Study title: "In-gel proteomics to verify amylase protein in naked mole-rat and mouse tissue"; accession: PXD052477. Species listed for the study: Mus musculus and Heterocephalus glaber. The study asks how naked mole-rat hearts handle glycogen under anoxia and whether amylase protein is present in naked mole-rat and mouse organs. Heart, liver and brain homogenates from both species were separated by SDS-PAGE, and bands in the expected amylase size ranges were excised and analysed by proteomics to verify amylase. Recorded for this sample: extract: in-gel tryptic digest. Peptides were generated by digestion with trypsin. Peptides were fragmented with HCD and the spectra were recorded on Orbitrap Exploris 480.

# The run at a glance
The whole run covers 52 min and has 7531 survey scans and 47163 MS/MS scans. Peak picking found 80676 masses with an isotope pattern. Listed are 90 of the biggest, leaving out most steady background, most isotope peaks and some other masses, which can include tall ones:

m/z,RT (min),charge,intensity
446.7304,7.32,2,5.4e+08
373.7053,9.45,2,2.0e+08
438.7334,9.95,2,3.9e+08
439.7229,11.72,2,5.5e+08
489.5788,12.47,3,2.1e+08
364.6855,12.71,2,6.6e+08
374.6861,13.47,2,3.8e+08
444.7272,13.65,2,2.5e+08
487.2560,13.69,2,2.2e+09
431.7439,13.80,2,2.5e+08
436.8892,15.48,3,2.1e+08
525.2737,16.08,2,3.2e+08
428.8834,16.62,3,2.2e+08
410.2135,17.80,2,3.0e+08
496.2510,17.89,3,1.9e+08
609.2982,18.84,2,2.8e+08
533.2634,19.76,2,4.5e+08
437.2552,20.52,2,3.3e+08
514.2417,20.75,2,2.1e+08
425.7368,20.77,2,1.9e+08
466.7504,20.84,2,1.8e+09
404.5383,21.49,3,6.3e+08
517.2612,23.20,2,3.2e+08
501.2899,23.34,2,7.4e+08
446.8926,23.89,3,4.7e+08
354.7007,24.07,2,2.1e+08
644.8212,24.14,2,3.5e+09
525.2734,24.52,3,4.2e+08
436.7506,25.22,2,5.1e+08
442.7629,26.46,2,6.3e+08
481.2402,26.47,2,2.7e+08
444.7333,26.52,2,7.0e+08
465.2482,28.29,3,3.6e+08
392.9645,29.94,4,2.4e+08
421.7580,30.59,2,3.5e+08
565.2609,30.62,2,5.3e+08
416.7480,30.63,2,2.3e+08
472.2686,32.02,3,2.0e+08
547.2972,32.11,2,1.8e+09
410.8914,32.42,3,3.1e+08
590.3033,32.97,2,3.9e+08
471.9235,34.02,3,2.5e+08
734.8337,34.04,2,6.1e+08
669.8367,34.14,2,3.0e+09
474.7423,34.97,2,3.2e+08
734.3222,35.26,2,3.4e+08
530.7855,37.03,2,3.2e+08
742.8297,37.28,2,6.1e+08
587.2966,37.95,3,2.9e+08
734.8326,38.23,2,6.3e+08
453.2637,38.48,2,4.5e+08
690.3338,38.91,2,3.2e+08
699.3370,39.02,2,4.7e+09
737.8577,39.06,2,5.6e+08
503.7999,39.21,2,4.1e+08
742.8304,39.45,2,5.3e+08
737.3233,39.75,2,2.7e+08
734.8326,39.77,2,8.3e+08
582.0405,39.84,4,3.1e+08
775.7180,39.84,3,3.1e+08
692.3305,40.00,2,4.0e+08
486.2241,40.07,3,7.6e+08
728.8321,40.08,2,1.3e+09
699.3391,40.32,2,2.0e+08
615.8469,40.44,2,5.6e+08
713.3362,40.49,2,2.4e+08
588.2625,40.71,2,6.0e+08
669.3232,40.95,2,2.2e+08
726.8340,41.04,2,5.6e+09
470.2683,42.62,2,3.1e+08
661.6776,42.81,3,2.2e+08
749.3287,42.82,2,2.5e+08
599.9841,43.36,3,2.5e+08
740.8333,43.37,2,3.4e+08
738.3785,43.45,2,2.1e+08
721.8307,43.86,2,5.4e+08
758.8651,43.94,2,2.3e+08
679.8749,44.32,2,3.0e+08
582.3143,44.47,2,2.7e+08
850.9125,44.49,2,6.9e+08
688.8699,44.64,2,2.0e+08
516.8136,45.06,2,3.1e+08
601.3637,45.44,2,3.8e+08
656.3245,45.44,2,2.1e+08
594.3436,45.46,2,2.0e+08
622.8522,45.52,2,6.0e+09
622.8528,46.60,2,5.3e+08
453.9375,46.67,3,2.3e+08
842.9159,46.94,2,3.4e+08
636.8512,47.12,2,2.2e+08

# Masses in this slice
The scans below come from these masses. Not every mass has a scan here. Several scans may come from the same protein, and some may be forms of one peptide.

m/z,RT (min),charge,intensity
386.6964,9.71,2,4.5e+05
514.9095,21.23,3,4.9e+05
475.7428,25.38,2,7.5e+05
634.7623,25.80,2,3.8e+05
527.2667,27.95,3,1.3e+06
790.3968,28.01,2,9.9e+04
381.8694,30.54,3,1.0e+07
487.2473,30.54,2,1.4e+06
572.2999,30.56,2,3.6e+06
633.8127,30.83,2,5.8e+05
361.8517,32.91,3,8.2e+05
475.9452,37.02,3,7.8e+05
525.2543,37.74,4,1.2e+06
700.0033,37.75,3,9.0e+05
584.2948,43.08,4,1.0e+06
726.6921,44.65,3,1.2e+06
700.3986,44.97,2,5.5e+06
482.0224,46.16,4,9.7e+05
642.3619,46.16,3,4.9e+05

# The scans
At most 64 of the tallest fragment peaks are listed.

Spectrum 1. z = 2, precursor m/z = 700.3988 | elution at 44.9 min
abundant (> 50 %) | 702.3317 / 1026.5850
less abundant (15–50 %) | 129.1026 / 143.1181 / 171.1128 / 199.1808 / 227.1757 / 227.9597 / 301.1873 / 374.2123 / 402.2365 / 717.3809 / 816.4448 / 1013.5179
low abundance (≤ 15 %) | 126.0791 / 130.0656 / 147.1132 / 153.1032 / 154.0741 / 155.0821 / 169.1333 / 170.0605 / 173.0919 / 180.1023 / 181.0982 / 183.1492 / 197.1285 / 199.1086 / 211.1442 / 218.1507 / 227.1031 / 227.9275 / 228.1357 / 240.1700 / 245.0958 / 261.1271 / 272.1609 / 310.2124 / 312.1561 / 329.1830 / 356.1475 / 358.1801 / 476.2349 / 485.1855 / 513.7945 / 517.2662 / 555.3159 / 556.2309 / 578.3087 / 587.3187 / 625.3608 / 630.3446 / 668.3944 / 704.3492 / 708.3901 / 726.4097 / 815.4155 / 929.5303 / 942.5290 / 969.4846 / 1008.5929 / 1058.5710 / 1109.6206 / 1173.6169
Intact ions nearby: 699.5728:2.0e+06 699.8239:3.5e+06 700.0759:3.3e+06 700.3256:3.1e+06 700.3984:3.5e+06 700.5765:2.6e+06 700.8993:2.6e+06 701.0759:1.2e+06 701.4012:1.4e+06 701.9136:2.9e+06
First choice: ILM(+15.99)PLVSLDTPGK (0.99)
Peak annotations:
129.1026 → y1-H2O
147.1132 → y1
199.1808 → a2
227.1757 → b2
301.1873 → y3
310.2124 → b3-CH4SO
358.1801 → int LM(+15.99)P
374.2123 → b3
402.2365 → y4
513.7945 → y10(2+)
517.2662 → y5
555.3159 → y11-CH4SO(2+)
578.3087 → y11-H2O(2+)
587.3187 → y11(2+)
625.3608 → int PLVSLD
630.3446 → y6
668.3944 → precursor-CH4SO(2+)
717.3809 → y7
816.4448 → y8
929.5303 → y9
1026.5850 → y10
1109.6206 → y11-CH4SO
1173.6169 → y11

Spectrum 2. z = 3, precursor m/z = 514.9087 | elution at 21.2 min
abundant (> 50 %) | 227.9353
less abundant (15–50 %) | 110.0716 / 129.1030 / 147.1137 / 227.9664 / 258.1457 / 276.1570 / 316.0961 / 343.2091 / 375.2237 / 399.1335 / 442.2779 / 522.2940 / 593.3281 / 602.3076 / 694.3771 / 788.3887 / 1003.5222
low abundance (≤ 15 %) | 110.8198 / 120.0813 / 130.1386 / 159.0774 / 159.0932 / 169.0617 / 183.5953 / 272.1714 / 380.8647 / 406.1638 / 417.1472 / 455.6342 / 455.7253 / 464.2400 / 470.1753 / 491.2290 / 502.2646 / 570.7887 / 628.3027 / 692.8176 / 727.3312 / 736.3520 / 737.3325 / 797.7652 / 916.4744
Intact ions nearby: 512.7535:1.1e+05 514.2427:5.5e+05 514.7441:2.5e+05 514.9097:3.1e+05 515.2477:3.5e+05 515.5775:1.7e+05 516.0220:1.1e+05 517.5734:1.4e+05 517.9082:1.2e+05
First choice: ASEDHSKWC(+57.02)VAPR (0.99)
Peak annotations:
110.0716 → H immonium
159.0774 → b2
159.0932 → W immonium
272.1714 → y2
343.2091 → y3
442.2779 → y4
491.2290 → y12(3+)
502.2646 → y8(2+)
570.7887 → y9(2+)
602.3076 → y5
628.3027 → y10(2+)
692.8176 → y11(2+)
727.3312 → y12-H2O(2+)
736.3520 → y12(2+)
737.3325 → b7-H2O
788.3887 → y6
916.4744 → y7
1003.5222 → y8
Probable co-eluting peptide: EGM(+15.99)TAFVEK (2+), giving y1 147.1137, y2 276.1570, y3 375.2237, y4 522.2940, y5 593.3281, y6 694.3771

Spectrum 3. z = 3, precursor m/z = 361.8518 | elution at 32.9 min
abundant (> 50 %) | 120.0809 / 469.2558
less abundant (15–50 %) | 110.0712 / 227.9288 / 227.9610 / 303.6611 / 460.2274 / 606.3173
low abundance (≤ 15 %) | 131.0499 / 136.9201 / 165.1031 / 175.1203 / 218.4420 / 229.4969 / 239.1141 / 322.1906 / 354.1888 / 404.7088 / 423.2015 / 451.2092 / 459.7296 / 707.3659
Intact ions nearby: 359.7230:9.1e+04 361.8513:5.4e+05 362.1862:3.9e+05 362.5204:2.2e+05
First choice: FQTTHFFR (0.99)
Peak annotations:
110.0712 → H immonium
120.0809 → F immonium
175.1203 → y1
239.1141 → int TH
303.6611 → y4(2+)
322.1906 → y2
354.1888 → y5(2+)
404.7088 → y6(2+)
459.7296 → y7-H2O(2+)
460.2274 → b4-H2O
469.2558 → y3
606.3173 → y4
707.3659 → y5

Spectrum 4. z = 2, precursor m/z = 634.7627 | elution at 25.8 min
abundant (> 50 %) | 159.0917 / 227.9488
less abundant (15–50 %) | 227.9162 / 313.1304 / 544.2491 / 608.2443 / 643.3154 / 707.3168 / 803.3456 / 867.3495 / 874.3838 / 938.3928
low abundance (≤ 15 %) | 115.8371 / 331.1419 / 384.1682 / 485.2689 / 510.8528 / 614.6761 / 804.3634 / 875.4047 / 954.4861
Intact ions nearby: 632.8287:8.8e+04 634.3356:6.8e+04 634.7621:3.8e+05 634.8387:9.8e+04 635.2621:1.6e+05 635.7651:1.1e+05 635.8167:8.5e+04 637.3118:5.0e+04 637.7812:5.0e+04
First choice: GSWAC(+57.02)VGDM(+15.99)NR (0.90)
Peak annotations:
159.0917 → W immonium
313.1304 → b3-H2O
331.1419 → b3
384.1682 → b4-H2O
544.2491 → y5-CH4SO
608.2443 → y5
643.3154 → y6-CH4SO
707.3168 → y6
803.3456 → y7-CH4SO
867.3495 → y7
874.3838 → y8-CH4SO
938.3928 → y8

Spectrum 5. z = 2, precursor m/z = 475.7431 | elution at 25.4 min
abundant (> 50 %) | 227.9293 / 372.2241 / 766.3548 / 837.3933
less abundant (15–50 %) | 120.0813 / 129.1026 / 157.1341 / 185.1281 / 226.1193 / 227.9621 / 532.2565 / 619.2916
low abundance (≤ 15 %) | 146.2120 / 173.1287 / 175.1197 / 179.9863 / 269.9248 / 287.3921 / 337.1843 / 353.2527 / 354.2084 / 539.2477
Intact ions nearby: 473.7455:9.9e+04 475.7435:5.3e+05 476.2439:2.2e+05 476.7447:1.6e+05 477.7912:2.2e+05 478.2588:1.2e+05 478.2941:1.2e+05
First choice: IAFSC(+57.02)PQK (0.99)
Peak annotations:
120.0813 → F immonium
129.1026 → y1-H2O
157.1341 → a2
185.1281 → b2
226.1193 → int PQ
372.2241 → y3
532.2565 → y4
619.2916 → y5
766.3548 → y6
837.3933 → y7

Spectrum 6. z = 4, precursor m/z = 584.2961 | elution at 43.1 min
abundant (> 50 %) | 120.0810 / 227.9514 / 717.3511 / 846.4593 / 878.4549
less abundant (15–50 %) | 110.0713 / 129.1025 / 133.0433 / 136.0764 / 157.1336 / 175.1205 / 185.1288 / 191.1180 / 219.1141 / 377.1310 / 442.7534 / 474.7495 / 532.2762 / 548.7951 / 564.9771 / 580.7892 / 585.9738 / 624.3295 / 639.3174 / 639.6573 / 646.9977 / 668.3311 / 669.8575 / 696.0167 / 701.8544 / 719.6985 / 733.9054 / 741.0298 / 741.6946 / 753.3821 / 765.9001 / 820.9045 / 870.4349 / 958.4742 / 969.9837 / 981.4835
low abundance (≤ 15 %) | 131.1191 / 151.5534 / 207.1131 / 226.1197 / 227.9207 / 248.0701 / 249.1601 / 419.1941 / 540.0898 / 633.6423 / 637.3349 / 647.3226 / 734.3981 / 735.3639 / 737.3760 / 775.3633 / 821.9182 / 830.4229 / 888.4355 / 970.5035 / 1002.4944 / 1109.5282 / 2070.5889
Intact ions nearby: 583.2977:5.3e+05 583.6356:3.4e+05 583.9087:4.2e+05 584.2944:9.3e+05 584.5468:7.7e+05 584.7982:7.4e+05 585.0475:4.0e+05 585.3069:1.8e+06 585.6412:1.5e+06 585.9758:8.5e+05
First choice: IAFSC(+57.02)PQKELPDLEDLM(+15.99)RR (0.99)
Peak annotations:
120.0810 → F immonium
133.0433 → C(cam) immonium
157.1336 → a2
175.1205 → y1
185.1288 → b2
442.7534 → y7-CH4SO(2+)
474.7495 → y7(2+)
548.7951 → y9-CH4SO(2+)
580.7892 → y9(2+)
585.9738 → y14(3+)
637.3349 → y10(2+)
639.3174 → y15(3+)
639.6573 → y15(3+)+i
668.3311 → y16(3+)
669.8575 → y11-CH4SO(2+)
701.8544 → y11(2+)
717.3511 → y17(3+)
733.9054 → y12-CH4SO(2+)
741.0298 → y18(3+)
765.9001 → y12(2+)
846.4593 → y14-CH4SO(2+)
878.4549 → y14(2+)
958.4742 → y15(2+)

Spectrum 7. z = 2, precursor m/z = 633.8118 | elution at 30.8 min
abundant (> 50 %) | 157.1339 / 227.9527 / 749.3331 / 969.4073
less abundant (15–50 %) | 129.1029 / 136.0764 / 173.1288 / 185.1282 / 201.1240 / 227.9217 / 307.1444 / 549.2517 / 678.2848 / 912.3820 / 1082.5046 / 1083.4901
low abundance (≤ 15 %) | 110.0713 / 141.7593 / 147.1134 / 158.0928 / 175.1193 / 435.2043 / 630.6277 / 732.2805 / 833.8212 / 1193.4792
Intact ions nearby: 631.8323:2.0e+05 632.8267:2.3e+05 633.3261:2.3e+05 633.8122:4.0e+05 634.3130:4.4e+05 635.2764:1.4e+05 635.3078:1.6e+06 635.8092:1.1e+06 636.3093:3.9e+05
First choice: ALLGYAENQC(+57.02)K (0.99)
Peak annotations:
129.1029 → y1-H2O
136.0764 → Y immonium
147.1134 → y1
157.1339 → a2
185.1282 → b2
307.1444 → y2
435.2043 → y3
549.2517 → y4
678.2848 → y5
749.3331 → y6
912.3820 → y7
969.4073 → y8
1082.5046 → y9

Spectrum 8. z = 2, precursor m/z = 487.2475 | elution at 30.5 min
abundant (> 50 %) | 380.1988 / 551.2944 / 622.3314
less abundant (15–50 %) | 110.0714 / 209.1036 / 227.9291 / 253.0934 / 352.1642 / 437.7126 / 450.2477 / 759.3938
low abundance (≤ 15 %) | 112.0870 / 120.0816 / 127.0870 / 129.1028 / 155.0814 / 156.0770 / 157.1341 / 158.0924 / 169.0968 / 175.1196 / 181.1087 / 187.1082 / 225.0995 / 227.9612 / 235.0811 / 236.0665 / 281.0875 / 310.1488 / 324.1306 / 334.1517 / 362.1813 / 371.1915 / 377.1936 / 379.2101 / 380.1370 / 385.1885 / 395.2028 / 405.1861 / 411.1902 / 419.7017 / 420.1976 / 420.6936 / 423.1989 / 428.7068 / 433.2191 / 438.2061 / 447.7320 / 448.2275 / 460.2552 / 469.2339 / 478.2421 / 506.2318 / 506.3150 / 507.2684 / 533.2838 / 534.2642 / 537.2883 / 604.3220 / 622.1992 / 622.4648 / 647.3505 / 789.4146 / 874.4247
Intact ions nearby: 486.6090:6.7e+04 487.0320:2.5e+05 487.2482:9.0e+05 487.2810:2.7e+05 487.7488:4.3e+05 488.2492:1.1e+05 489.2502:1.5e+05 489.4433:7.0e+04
First choice: VDHATAFGR (0.99)
Peak annotations:
110.0714 → H immonium
112.0870 → R-NH3 immonium
120.0816 → F immonium
158.0924 → y1-NH3
175.1196 → y1
181.1087 → int HA-CO
187.1082 → a2
209.1036 → int HA
225.0995 → int DH-CO
253.0934 → int DH
324.1306 → int DHA
334.1517 → b3-H2O
352.1642 → b3
362.1813 → y3-NH3
371.1915 → y7-H2O(2+)
379.2101 → y3
380.1988 → y7(2+)
395.2028 → a4
405.1861 → b4-H2O
423.1989 → b4
428.7068 → y8-H2O(2+)
433.2191 → y4-NH3
437.7126 → y8(2+)
450.2477 → y4
478.2421 → precursor-H2O(2+)
506.2318 → b5-H2O
533.2838 → y5-H2O
534.2642 → y5-NH3
551.2944 → y5
604.3220 → y6-H2O
622.3314 → y6
759.3938 → y7
874.4247 → y8

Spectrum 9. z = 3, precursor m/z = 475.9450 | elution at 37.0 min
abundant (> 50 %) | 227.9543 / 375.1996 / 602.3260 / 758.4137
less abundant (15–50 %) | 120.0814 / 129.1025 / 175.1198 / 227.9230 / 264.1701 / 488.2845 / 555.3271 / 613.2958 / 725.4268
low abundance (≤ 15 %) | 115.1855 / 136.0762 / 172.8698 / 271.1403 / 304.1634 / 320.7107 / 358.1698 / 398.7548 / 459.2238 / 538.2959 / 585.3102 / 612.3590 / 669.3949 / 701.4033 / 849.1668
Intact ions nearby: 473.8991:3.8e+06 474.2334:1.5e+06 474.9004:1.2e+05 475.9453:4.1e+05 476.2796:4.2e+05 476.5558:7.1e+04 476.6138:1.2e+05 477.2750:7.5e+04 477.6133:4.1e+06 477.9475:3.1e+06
First choice: AGKQGLLGVNIAER (0.99)
Peak annotations:
175.1198 → y1
271.1403 → int GVN
304.1634 → y2
358.1698 → y3-NH3
375.1996 → y3
488.2845 → y4
538.2959 → b6-NH3
555.3271 → b6
585.3102 → y5-NH3
602.3260 → y5
701.4033 → y6
725.4268 → b8
758.4137 → y7

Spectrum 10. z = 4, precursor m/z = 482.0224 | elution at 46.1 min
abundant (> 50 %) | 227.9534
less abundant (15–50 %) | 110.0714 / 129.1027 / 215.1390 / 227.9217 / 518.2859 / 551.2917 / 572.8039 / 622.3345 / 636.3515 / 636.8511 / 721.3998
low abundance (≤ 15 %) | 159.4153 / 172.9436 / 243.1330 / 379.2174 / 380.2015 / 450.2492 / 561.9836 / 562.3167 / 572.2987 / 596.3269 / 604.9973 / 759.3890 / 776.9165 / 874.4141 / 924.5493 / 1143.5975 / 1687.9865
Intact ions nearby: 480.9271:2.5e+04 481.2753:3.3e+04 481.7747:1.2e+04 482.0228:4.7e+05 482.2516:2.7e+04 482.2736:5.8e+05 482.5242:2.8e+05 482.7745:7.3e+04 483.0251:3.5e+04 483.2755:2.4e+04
Against scan 8, the neutral mass is about 951.58 Da heavier. Recurring here: that scan's y4, y5, y6, y7, y7(2+) and y8.
First choice: LELQGIKGLVDHATAFGR (0.99)
Peak annotations:
110.0714 → H immonium
215.1390 → a2
243.1330 → b2
380.2015 → y7(2+)
450.2492 → y4
551.2917 → y5
572.2987 → y11(2+)
572.8039 → y11(2+)+i
622.3345 → y6
636.3515 → y12(2+)
636.8511 → y12(2+)+i
721.3998 → y14(2+)
759.3890 → y7
776.9165 → y15-NH3(2+)
874.4141 → y8
1143.5975 → y11

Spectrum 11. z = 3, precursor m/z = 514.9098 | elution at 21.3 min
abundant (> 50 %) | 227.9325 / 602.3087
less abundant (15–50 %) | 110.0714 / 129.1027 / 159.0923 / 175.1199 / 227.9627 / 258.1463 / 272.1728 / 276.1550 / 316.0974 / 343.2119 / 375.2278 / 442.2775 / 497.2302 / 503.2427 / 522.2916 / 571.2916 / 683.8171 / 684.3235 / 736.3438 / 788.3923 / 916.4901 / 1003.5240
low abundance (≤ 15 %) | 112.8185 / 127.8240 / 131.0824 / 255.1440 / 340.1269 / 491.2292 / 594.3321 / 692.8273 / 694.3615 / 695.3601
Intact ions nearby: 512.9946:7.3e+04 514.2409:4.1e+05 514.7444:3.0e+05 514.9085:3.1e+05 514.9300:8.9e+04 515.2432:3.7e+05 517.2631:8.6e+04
The same precursor as scan 2 and at about the same time. Shared peaks include that scan's y4, y5, y6, y7, y8, y11(2+), y12(2+) and y12(3+).
First choice: ASEDHSKWC(+57.02)VAPR (0.99)
Peak annotations:
110.0714 → H immonium
131.0824 → a2
159.0923 → W immonium
175.1199 → y1
255.1440 → y2-NH3
272.1728 → y2
340.1269 → int DHS
343.2119 → y3
442.2775 → y4
491.2292 → y12(3+)
602.3087 → y5
683.8171 → y11-H2O(2+)
684.3235 → y11-NH3(2+)
692.8273 → y11(2+)
736.3438 → y12(2+)
788.3923 → y6
916.4901 → y7
1003.5240 → y8

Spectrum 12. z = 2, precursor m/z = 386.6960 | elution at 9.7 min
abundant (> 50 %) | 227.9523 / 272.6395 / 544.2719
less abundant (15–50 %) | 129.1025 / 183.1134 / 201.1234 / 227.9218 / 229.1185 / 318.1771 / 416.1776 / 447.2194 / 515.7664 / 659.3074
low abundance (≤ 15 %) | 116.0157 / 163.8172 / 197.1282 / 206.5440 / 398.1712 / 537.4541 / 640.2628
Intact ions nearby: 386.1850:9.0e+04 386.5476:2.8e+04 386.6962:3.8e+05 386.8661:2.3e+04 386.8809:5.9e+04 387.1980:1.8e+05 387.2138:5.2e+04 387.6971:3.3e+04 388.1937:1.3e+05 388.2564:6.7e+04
First choice: IDPEGNK (0.85)
Peak annotations:
129.1025 → y1-H2O
201.1234 → a2
229.1185 → b2
272.6395 → y5(2+)
318.1771 → y3
447.2194 → y4
544.2719 → y5

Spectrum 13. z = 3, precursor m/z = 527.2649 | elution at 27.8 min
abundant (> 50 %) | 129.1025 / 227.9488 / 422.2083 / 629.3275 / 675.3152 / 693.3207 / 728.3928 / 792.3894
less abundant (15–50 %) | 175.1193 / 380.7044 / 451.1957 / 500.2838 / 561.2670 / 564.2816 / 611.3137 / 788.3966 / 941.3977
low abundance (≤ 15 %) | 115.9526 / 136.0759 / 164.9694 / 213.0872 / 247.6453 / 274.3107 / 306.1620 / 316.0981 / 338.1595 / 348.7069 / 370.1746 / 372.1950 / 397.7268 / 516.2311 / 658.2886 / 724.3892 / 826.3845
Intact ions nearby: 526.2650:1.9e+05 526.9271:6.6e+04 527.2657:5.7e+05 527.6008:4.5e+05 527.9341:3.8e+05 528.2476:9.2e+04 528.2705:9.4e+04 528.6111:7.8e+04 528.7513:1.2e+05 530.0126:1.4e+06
First choice: VKEGM(+15.99)NIVEIM(+15.99)ER (0.99)
Peak annotations:
175.1193 → y1
338.1595 → b6(2+)
451.1957 → y3
500.2838 → y4-CH4SO
561.2670 → b5
564.2816 → y4
611.3137 → b6-CH4SO
629.3275 → y5-CH4SO
658.2886 → b6-NH3
675.3152 → b6
693.3207 → y5
728.3928 → y6-CH4SO
788.3966 → b7
792.3894 → y6

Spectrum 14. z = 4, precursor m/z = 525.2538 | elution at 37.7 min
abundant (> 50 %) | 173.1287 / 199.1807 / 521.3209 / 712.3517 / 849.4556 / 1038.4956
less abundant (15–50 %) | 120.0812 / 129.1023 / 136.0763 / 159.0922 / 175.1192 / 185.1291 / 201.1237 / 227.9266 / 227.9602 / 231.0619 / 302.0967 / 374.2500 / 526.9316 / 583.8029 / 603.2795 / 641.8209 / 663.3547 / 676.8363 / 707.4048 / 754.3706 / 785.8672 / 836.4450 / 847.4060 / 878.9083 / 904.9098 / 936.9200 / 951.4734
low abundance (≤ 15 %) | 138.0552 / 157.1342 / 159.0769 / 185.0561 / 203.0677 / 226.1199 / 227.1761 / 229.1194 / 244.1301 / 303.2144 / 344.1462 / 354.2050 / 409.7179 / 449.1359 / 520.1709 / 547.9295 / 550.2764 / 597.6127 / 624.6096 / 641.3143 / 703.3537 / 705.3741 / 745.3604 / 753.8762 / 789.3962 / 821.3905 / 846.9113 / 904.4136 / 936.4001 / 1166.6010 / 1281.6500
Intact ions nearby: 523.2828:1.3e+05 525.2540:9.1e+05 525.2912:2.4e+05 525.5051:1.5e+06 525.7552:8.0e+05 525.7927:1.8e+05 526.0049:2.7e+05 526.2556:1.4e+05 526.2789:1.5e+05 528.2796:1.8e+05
First choice: LLDDAM(+15.99)AADKSDEWFAKR (0.99)
Peak annotations:
120.0812 → F immonium
159.0922 → W immonium
175.1192 → y1
185.0561 → int SD-H2O
199.1807 → a2
201.1237 → int LD-CO
203.0677 → int SD
227.1761 → b2
229.1194 → int LD
231.0619 → int DD
244.1301 → int DK
302.0967 → int DDA
303.2144 → y2
344.1462 → int LDD
354.2050 → y5(2+)
374.2500 → y3
409.7179 → y6-H2O(2+)
449.1359 → int DDAM(+15.99)
521.3209 → y4
547.9295 → y14(3+)
583.8029 → y9(2+)
624.6096 → y16(3+)
641.3143 → y10(2+)
641.8209 → y10(2+)+i
676.8363 → y11(2+)
703.3537 → y12-H2O(2+)
707.4048 → y5
712.3517 → y12(2+)
753.8762 → y13-CH4SO(2+)
785.8672 → y13(2+)
789.3962 → y14-CH4SO(2+)
821.3905 → y14(2+)
836.4450 → y6
878.9083 → y15(2+)
951.4734 → y7
1038.4956 → y8
1166.6010 → y9

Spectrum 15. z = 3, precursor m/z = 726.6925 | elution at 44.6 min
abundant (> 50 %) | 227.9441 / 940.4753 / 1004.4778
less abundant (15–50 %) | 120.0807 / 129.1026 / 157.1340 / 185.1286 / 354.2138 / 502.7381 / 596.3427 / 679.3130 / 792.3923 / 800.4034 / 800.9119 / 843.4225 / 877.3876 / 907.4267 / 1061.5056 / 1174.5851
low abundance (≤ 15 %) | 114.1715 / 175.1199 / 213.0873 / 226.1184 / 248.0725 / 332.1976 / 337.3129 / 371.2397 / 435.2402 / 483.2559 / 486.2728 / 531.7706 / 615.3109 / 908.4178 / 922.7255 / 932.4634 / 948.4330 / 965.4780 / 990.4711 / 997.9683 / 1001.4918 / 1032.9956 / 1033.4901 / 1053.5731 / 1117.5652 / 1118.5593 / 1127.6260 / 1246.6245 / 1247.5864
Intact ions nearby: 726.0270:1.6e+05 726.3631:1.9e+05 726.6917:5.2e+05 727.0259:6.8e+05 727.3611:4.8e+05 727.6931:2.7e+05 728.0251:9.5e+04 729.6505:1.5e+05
Relative to scan 6, this peptide measures about 156.10 Da lighter. Recurring here: scan 6's b2 and y1. Moved by the same mass, divided by the ion's charge: that scan's y9(2+) to 502.7381 (y8(2+) here), y14(2+) to 800.4034 (y13(2+) here).
First choice: IAFSC(+57.02)PQKELPDLEDLM(+15.99)R (0.99)
Peak annotations:
120.0807 → F immonium
157.1340 → a2
175.1199 → y1
185.1286 → b2
213.0873 → int PD
226.1184 → int PQ
248.0725 → int SC(+57.02)
332.1976 → b3
354.2138 → int PQK
371.2397 → y3-CH4SO
435.2402 → y3
483.2559 → int PQKE
502.7381 → y8(2+)
596.3427 → int PQKEL
615.3109 → y5-CH4SO
679.3130 → y5
792.3923 → y6
800.4034 → y13(2+)
800.9119 → y13(2+)+i
843.4225 → y7-CH4SO
907.4267 → y7
932.4634 → b8
940.4753 → y8-CH4SO
1004.4778 → y8
1032.9956 → y17(2+)
1033.4901 → y17(2+)+i
1061.5056 → b9
1117.5652 → y9
1118.5593 → y9+i
1174.5851 → b10

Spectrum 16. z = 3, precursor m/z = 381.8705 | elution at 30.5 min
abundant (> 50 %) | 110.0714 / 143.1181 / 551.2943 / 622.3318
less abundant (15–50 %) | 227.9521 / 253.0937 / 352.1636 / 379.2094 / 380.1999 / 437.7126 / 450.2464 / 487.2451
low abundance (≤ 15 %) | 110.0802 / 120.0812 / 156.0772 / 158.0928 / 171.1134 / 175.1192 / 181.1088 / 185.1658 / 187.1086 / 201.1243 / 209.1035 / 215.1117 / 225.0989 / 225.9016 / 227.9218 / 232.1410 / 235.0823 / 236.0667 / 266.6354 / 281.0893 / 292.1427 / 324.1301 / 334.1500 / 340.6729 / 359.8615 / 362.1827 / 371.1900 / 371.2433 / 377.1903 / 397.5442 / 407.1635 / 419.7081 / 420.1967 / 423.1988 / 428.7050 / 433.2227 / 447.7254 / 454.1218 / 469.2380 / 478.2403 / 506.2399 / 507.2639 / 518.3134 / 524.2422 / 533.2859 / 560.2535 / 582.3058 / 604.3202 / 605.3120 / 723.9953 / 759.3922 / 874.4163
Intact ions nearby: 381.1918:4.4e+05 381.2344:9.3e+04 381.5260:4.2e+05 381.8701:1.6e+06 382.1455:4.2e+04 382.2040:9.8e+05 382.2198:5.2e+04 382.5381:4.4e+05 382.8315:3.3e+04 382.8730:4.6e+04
Compared with scan 8, the neutral mass is about 170.11 Da heavier. The two peak together, so the shorter may have broken off the longer in the ion source. The peaks in common include scan 8's y3, y4, y5, y6, y7, y7(2+), y8 and y8(2+).
First choice: GLVDHATAFGR (0.99)
Peak annotations:
110.0714 → H immonium
120.0812 → F immonium
143.1181 → a2
158.0928 → y1-NH3
171.1134 → b2
175.1192 → y1
181.1088 → int HA-CO
209.1035 → int HA
215.1117 → y2-NH3
225.0989 → int DH-CO
232.1410 → y2
253.0937 → int DH
292.1427 → y8(3+)
324.1301 → int DHA
352.1636 → int VDH
362.1827 → y3-NH3
371.1900 → y7-H2O(2+)
379.2094 → y3
380.1999 → y7(2+)
423.1988 → int VDHA
428.7050 → y8-H2O(2+)
433.2227 → y4-NH3
437.7126 → y8(2+)
447.7254 → b9-H2O(2+)
450.2464 → y4
478.2403 → y9-H2O(2+)
487.2451 → y9(2+)
533.2859 → y5-H2O
551.2943 → y5
604.3202 → y6-H2O
622.3318 → y6
759.3922 → y7
874.4163 → y8

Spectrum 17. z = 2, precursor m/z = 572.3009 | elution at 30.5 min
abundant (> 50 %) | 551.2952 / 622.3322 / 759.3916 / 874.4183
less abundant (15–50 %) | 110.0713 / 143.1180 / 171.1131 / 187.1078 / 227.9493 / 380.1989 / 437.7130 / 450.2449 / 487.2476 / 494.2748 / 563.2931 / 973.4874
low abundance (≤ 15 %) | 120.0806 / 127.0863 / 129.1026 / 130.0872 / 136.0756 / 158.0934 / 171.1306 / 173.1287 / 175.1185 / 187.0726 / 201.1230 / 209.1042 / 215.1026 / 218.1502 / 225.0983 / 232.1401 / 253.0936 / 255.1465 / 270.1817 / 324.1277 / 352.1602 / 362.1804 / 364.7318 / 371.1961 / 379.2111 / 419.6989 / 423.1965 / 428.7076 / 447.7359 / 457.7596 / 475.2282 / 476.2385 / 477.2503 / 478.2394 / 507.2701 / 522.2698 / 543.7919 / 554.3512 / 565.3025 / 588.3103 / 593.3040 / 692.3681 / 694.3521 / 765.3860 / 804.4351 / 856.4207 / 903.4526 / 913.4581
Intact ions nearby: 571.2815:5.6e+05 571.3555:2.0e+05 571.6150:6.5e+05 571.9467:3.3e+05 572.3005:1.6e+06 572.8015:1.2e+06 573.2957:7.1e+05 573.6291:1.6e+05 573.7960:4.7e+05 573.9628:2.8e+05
Same neutral mass as scan 16, at another charge and at about the same time. The peaks in common include scan 16's y4, y5, y6, y7, y7(2+), y8, y8(2+) and y9(2+).
First choice: GLVDHATAFGR (0.99)
Peak annotations:
110.0713 → H immonium
120.0806 → F immonium
143.1180 → a2
158.0934 → y1-NH3
171.1131 → b2
175.1185 → y1
187.1078 → int VD-CO
209.1042 → int HA
215.1026 → int VD
225.0983 → int DH-CO
232.1401 → y2
253.0936 → int DH
270.1817 → b3
352.1602 → int VDH
362.1804 → y3-NH3
371.1961 → y7-H2O(2+)
379.2111 → y3
380.1989 → y7(2+)
423.1965 → int VDHA
428.7076 → y8-H2O(2+)
437.7130 → y8(2+)
450.2449 → y4
476.2385 → b10-H2O(2+)
478.2394 → y9-H2O(2+)
487.2476 → y9(2+)
494.2748 → a5
522.2698 → b5
543.7919 → y10(2+)
551.2952 → y5
563.2931 → precursor-H2O(2+)
593.3040 → b6
622.3322 → y6
694.3521 → b7
759.3916 → y7
765.3860 → b8
874.4183 → y8
973.4874 → y9

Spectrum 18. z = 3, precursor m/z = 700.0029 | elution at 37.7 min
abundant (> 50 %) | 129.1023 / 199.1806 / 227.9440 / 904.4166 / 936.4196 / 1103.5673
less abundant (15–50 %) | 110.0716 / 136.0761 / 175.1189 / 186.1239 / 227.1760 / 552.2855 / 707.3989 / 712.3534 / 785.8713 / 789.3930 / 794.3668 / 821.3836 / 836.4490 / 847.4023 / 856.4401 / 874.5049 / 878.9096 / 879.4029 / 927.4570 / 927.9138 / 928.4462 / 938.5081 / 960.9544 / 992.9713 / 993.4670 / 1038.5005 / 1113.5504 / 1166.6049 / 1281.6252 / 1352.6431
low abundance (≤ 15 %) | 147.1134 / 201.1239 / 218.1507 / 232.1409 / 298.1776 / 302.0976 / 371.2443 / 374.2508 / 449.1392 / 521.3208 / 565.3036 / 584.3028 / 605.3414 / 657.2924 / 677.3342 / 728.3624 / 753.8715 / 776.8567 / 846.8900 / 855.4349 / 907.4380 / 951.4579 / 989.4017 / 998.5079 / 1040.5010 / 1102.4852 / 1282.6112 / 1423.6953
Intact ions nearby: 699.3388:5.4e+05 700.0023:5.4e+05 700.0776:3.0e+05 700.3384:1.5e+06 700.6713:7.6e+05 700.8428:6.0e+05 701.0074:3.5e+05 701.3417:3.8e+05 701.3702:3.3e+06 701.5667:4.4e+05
The same neutral mass as scan 14, in a different charge state and at about the same time. Recurring here: scan 14's y6, y7, y8, y9, y12(2+), y13(2+), y14(2+) and y15(2+).
First choice: LLDDAM(+15.99)AADKSDEWFAKR (0.99)
Peak annotations:
175.1189 → y1
199.1806 → a2
227.1760 → b2
302.0976 → int DDA
374.2508 → y3
521.3208 → y4
657.2924 → b6-H2O
707.3989 → y5
712.3534 → y12(2+)
753.8715 → y13-CH4SO(2+)
776.8567 → y13-H2O(2+)
785.8713 → y13(2+)
789.3930 → y14-CH4SO(2+)
821.3836 → y14(2+)
836.4490 → y6
878.9096 → y15(2+)
904.4166 → y16-CH4SO(2+)
927.9138 → y16-NH3(2+)
936.4196 → y16(2+)
951.4579 → y7
960.9544 → y17-CH4SO(2+)
992.9713 → y17(2+)
993.4670 → y17(2+)+i
1038.5005 → y8
1166.6049 → y9
1281.6252 → y10
1352.6431 → y11
1423.6953 → y12

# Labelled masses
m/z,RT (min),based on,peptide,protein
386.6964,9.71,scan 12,IDPEGNK,GLOD4
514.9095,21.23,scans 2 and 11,ASEDHSKWC(+57.02)VAPR,Dnase2
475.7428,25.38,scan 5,IAFSC(+57.02)PQK,GLOD4
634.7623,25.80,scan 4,GSWAC(+57.02)VGDM(+15.99)NR,Dnase2
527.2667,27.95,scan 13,VKEGM(+15.99)NIVEIM(+15.99)ER,Ppia
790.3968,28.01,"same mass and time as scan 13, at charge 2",VKEGM(+15.99)NIVEIM(+15.99)ER,Ppia
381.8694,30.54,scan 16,GLVDHATAFGR,GLOD4
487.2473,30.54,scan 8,VDHATAFGR,GLOD4
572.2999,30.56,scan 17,GLVDHATAFGR,GLOD4
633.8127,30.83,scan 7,ALLGYAENQC(+57.02)K,GLOD4
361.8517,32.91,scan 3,FQTTHFFR,GLOD4
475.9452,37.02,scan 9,AGKQGLLGVNIAER,Acadl
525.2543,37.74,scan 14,LLDDAM(+15.99)AADKSDEWFAKR,GLOD4
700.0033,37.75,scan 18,LLDDAM(+15.99)AADKSDEWFAKR,GLOD4
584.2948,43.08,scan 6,IAFSC(+57.02)PQKELPDLEDLM(+15.99)RR,GLOD4
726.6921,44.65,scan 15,IAFSC(+57.02)PQKELPDLEDLM(+15.99)R,GLOD4
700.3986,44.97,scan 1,ILM(+15.99)PLVSLDTPGK,GLOD4
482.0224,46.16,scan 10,LELQGIKGLVDHATAFGR,GLOD4
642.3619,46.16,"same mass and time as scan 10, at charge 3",LELQGIKGLVDHATAFGR,GLOD4

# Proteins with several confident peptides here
- Scans 1, 3, 5, 6, 7, 8, 10, 12, 14, 15, 16, 17 and 18: 11 peptides of Glyoxalase domain-containing protein 4 (GLOD4, A0A0P6JIN0, Heterocephalus glaber). These scans cover residues 17-24, 173-220, 225-237 and 267-291 of its 298 residues.
- Scans 2, 4 and 11: 2 peptides of Deoxyribonuclease-2-alpha (Dnase2, G5BYW5, Heterocephalus glaber). These scans cover residues 294-317 of its 372 residues.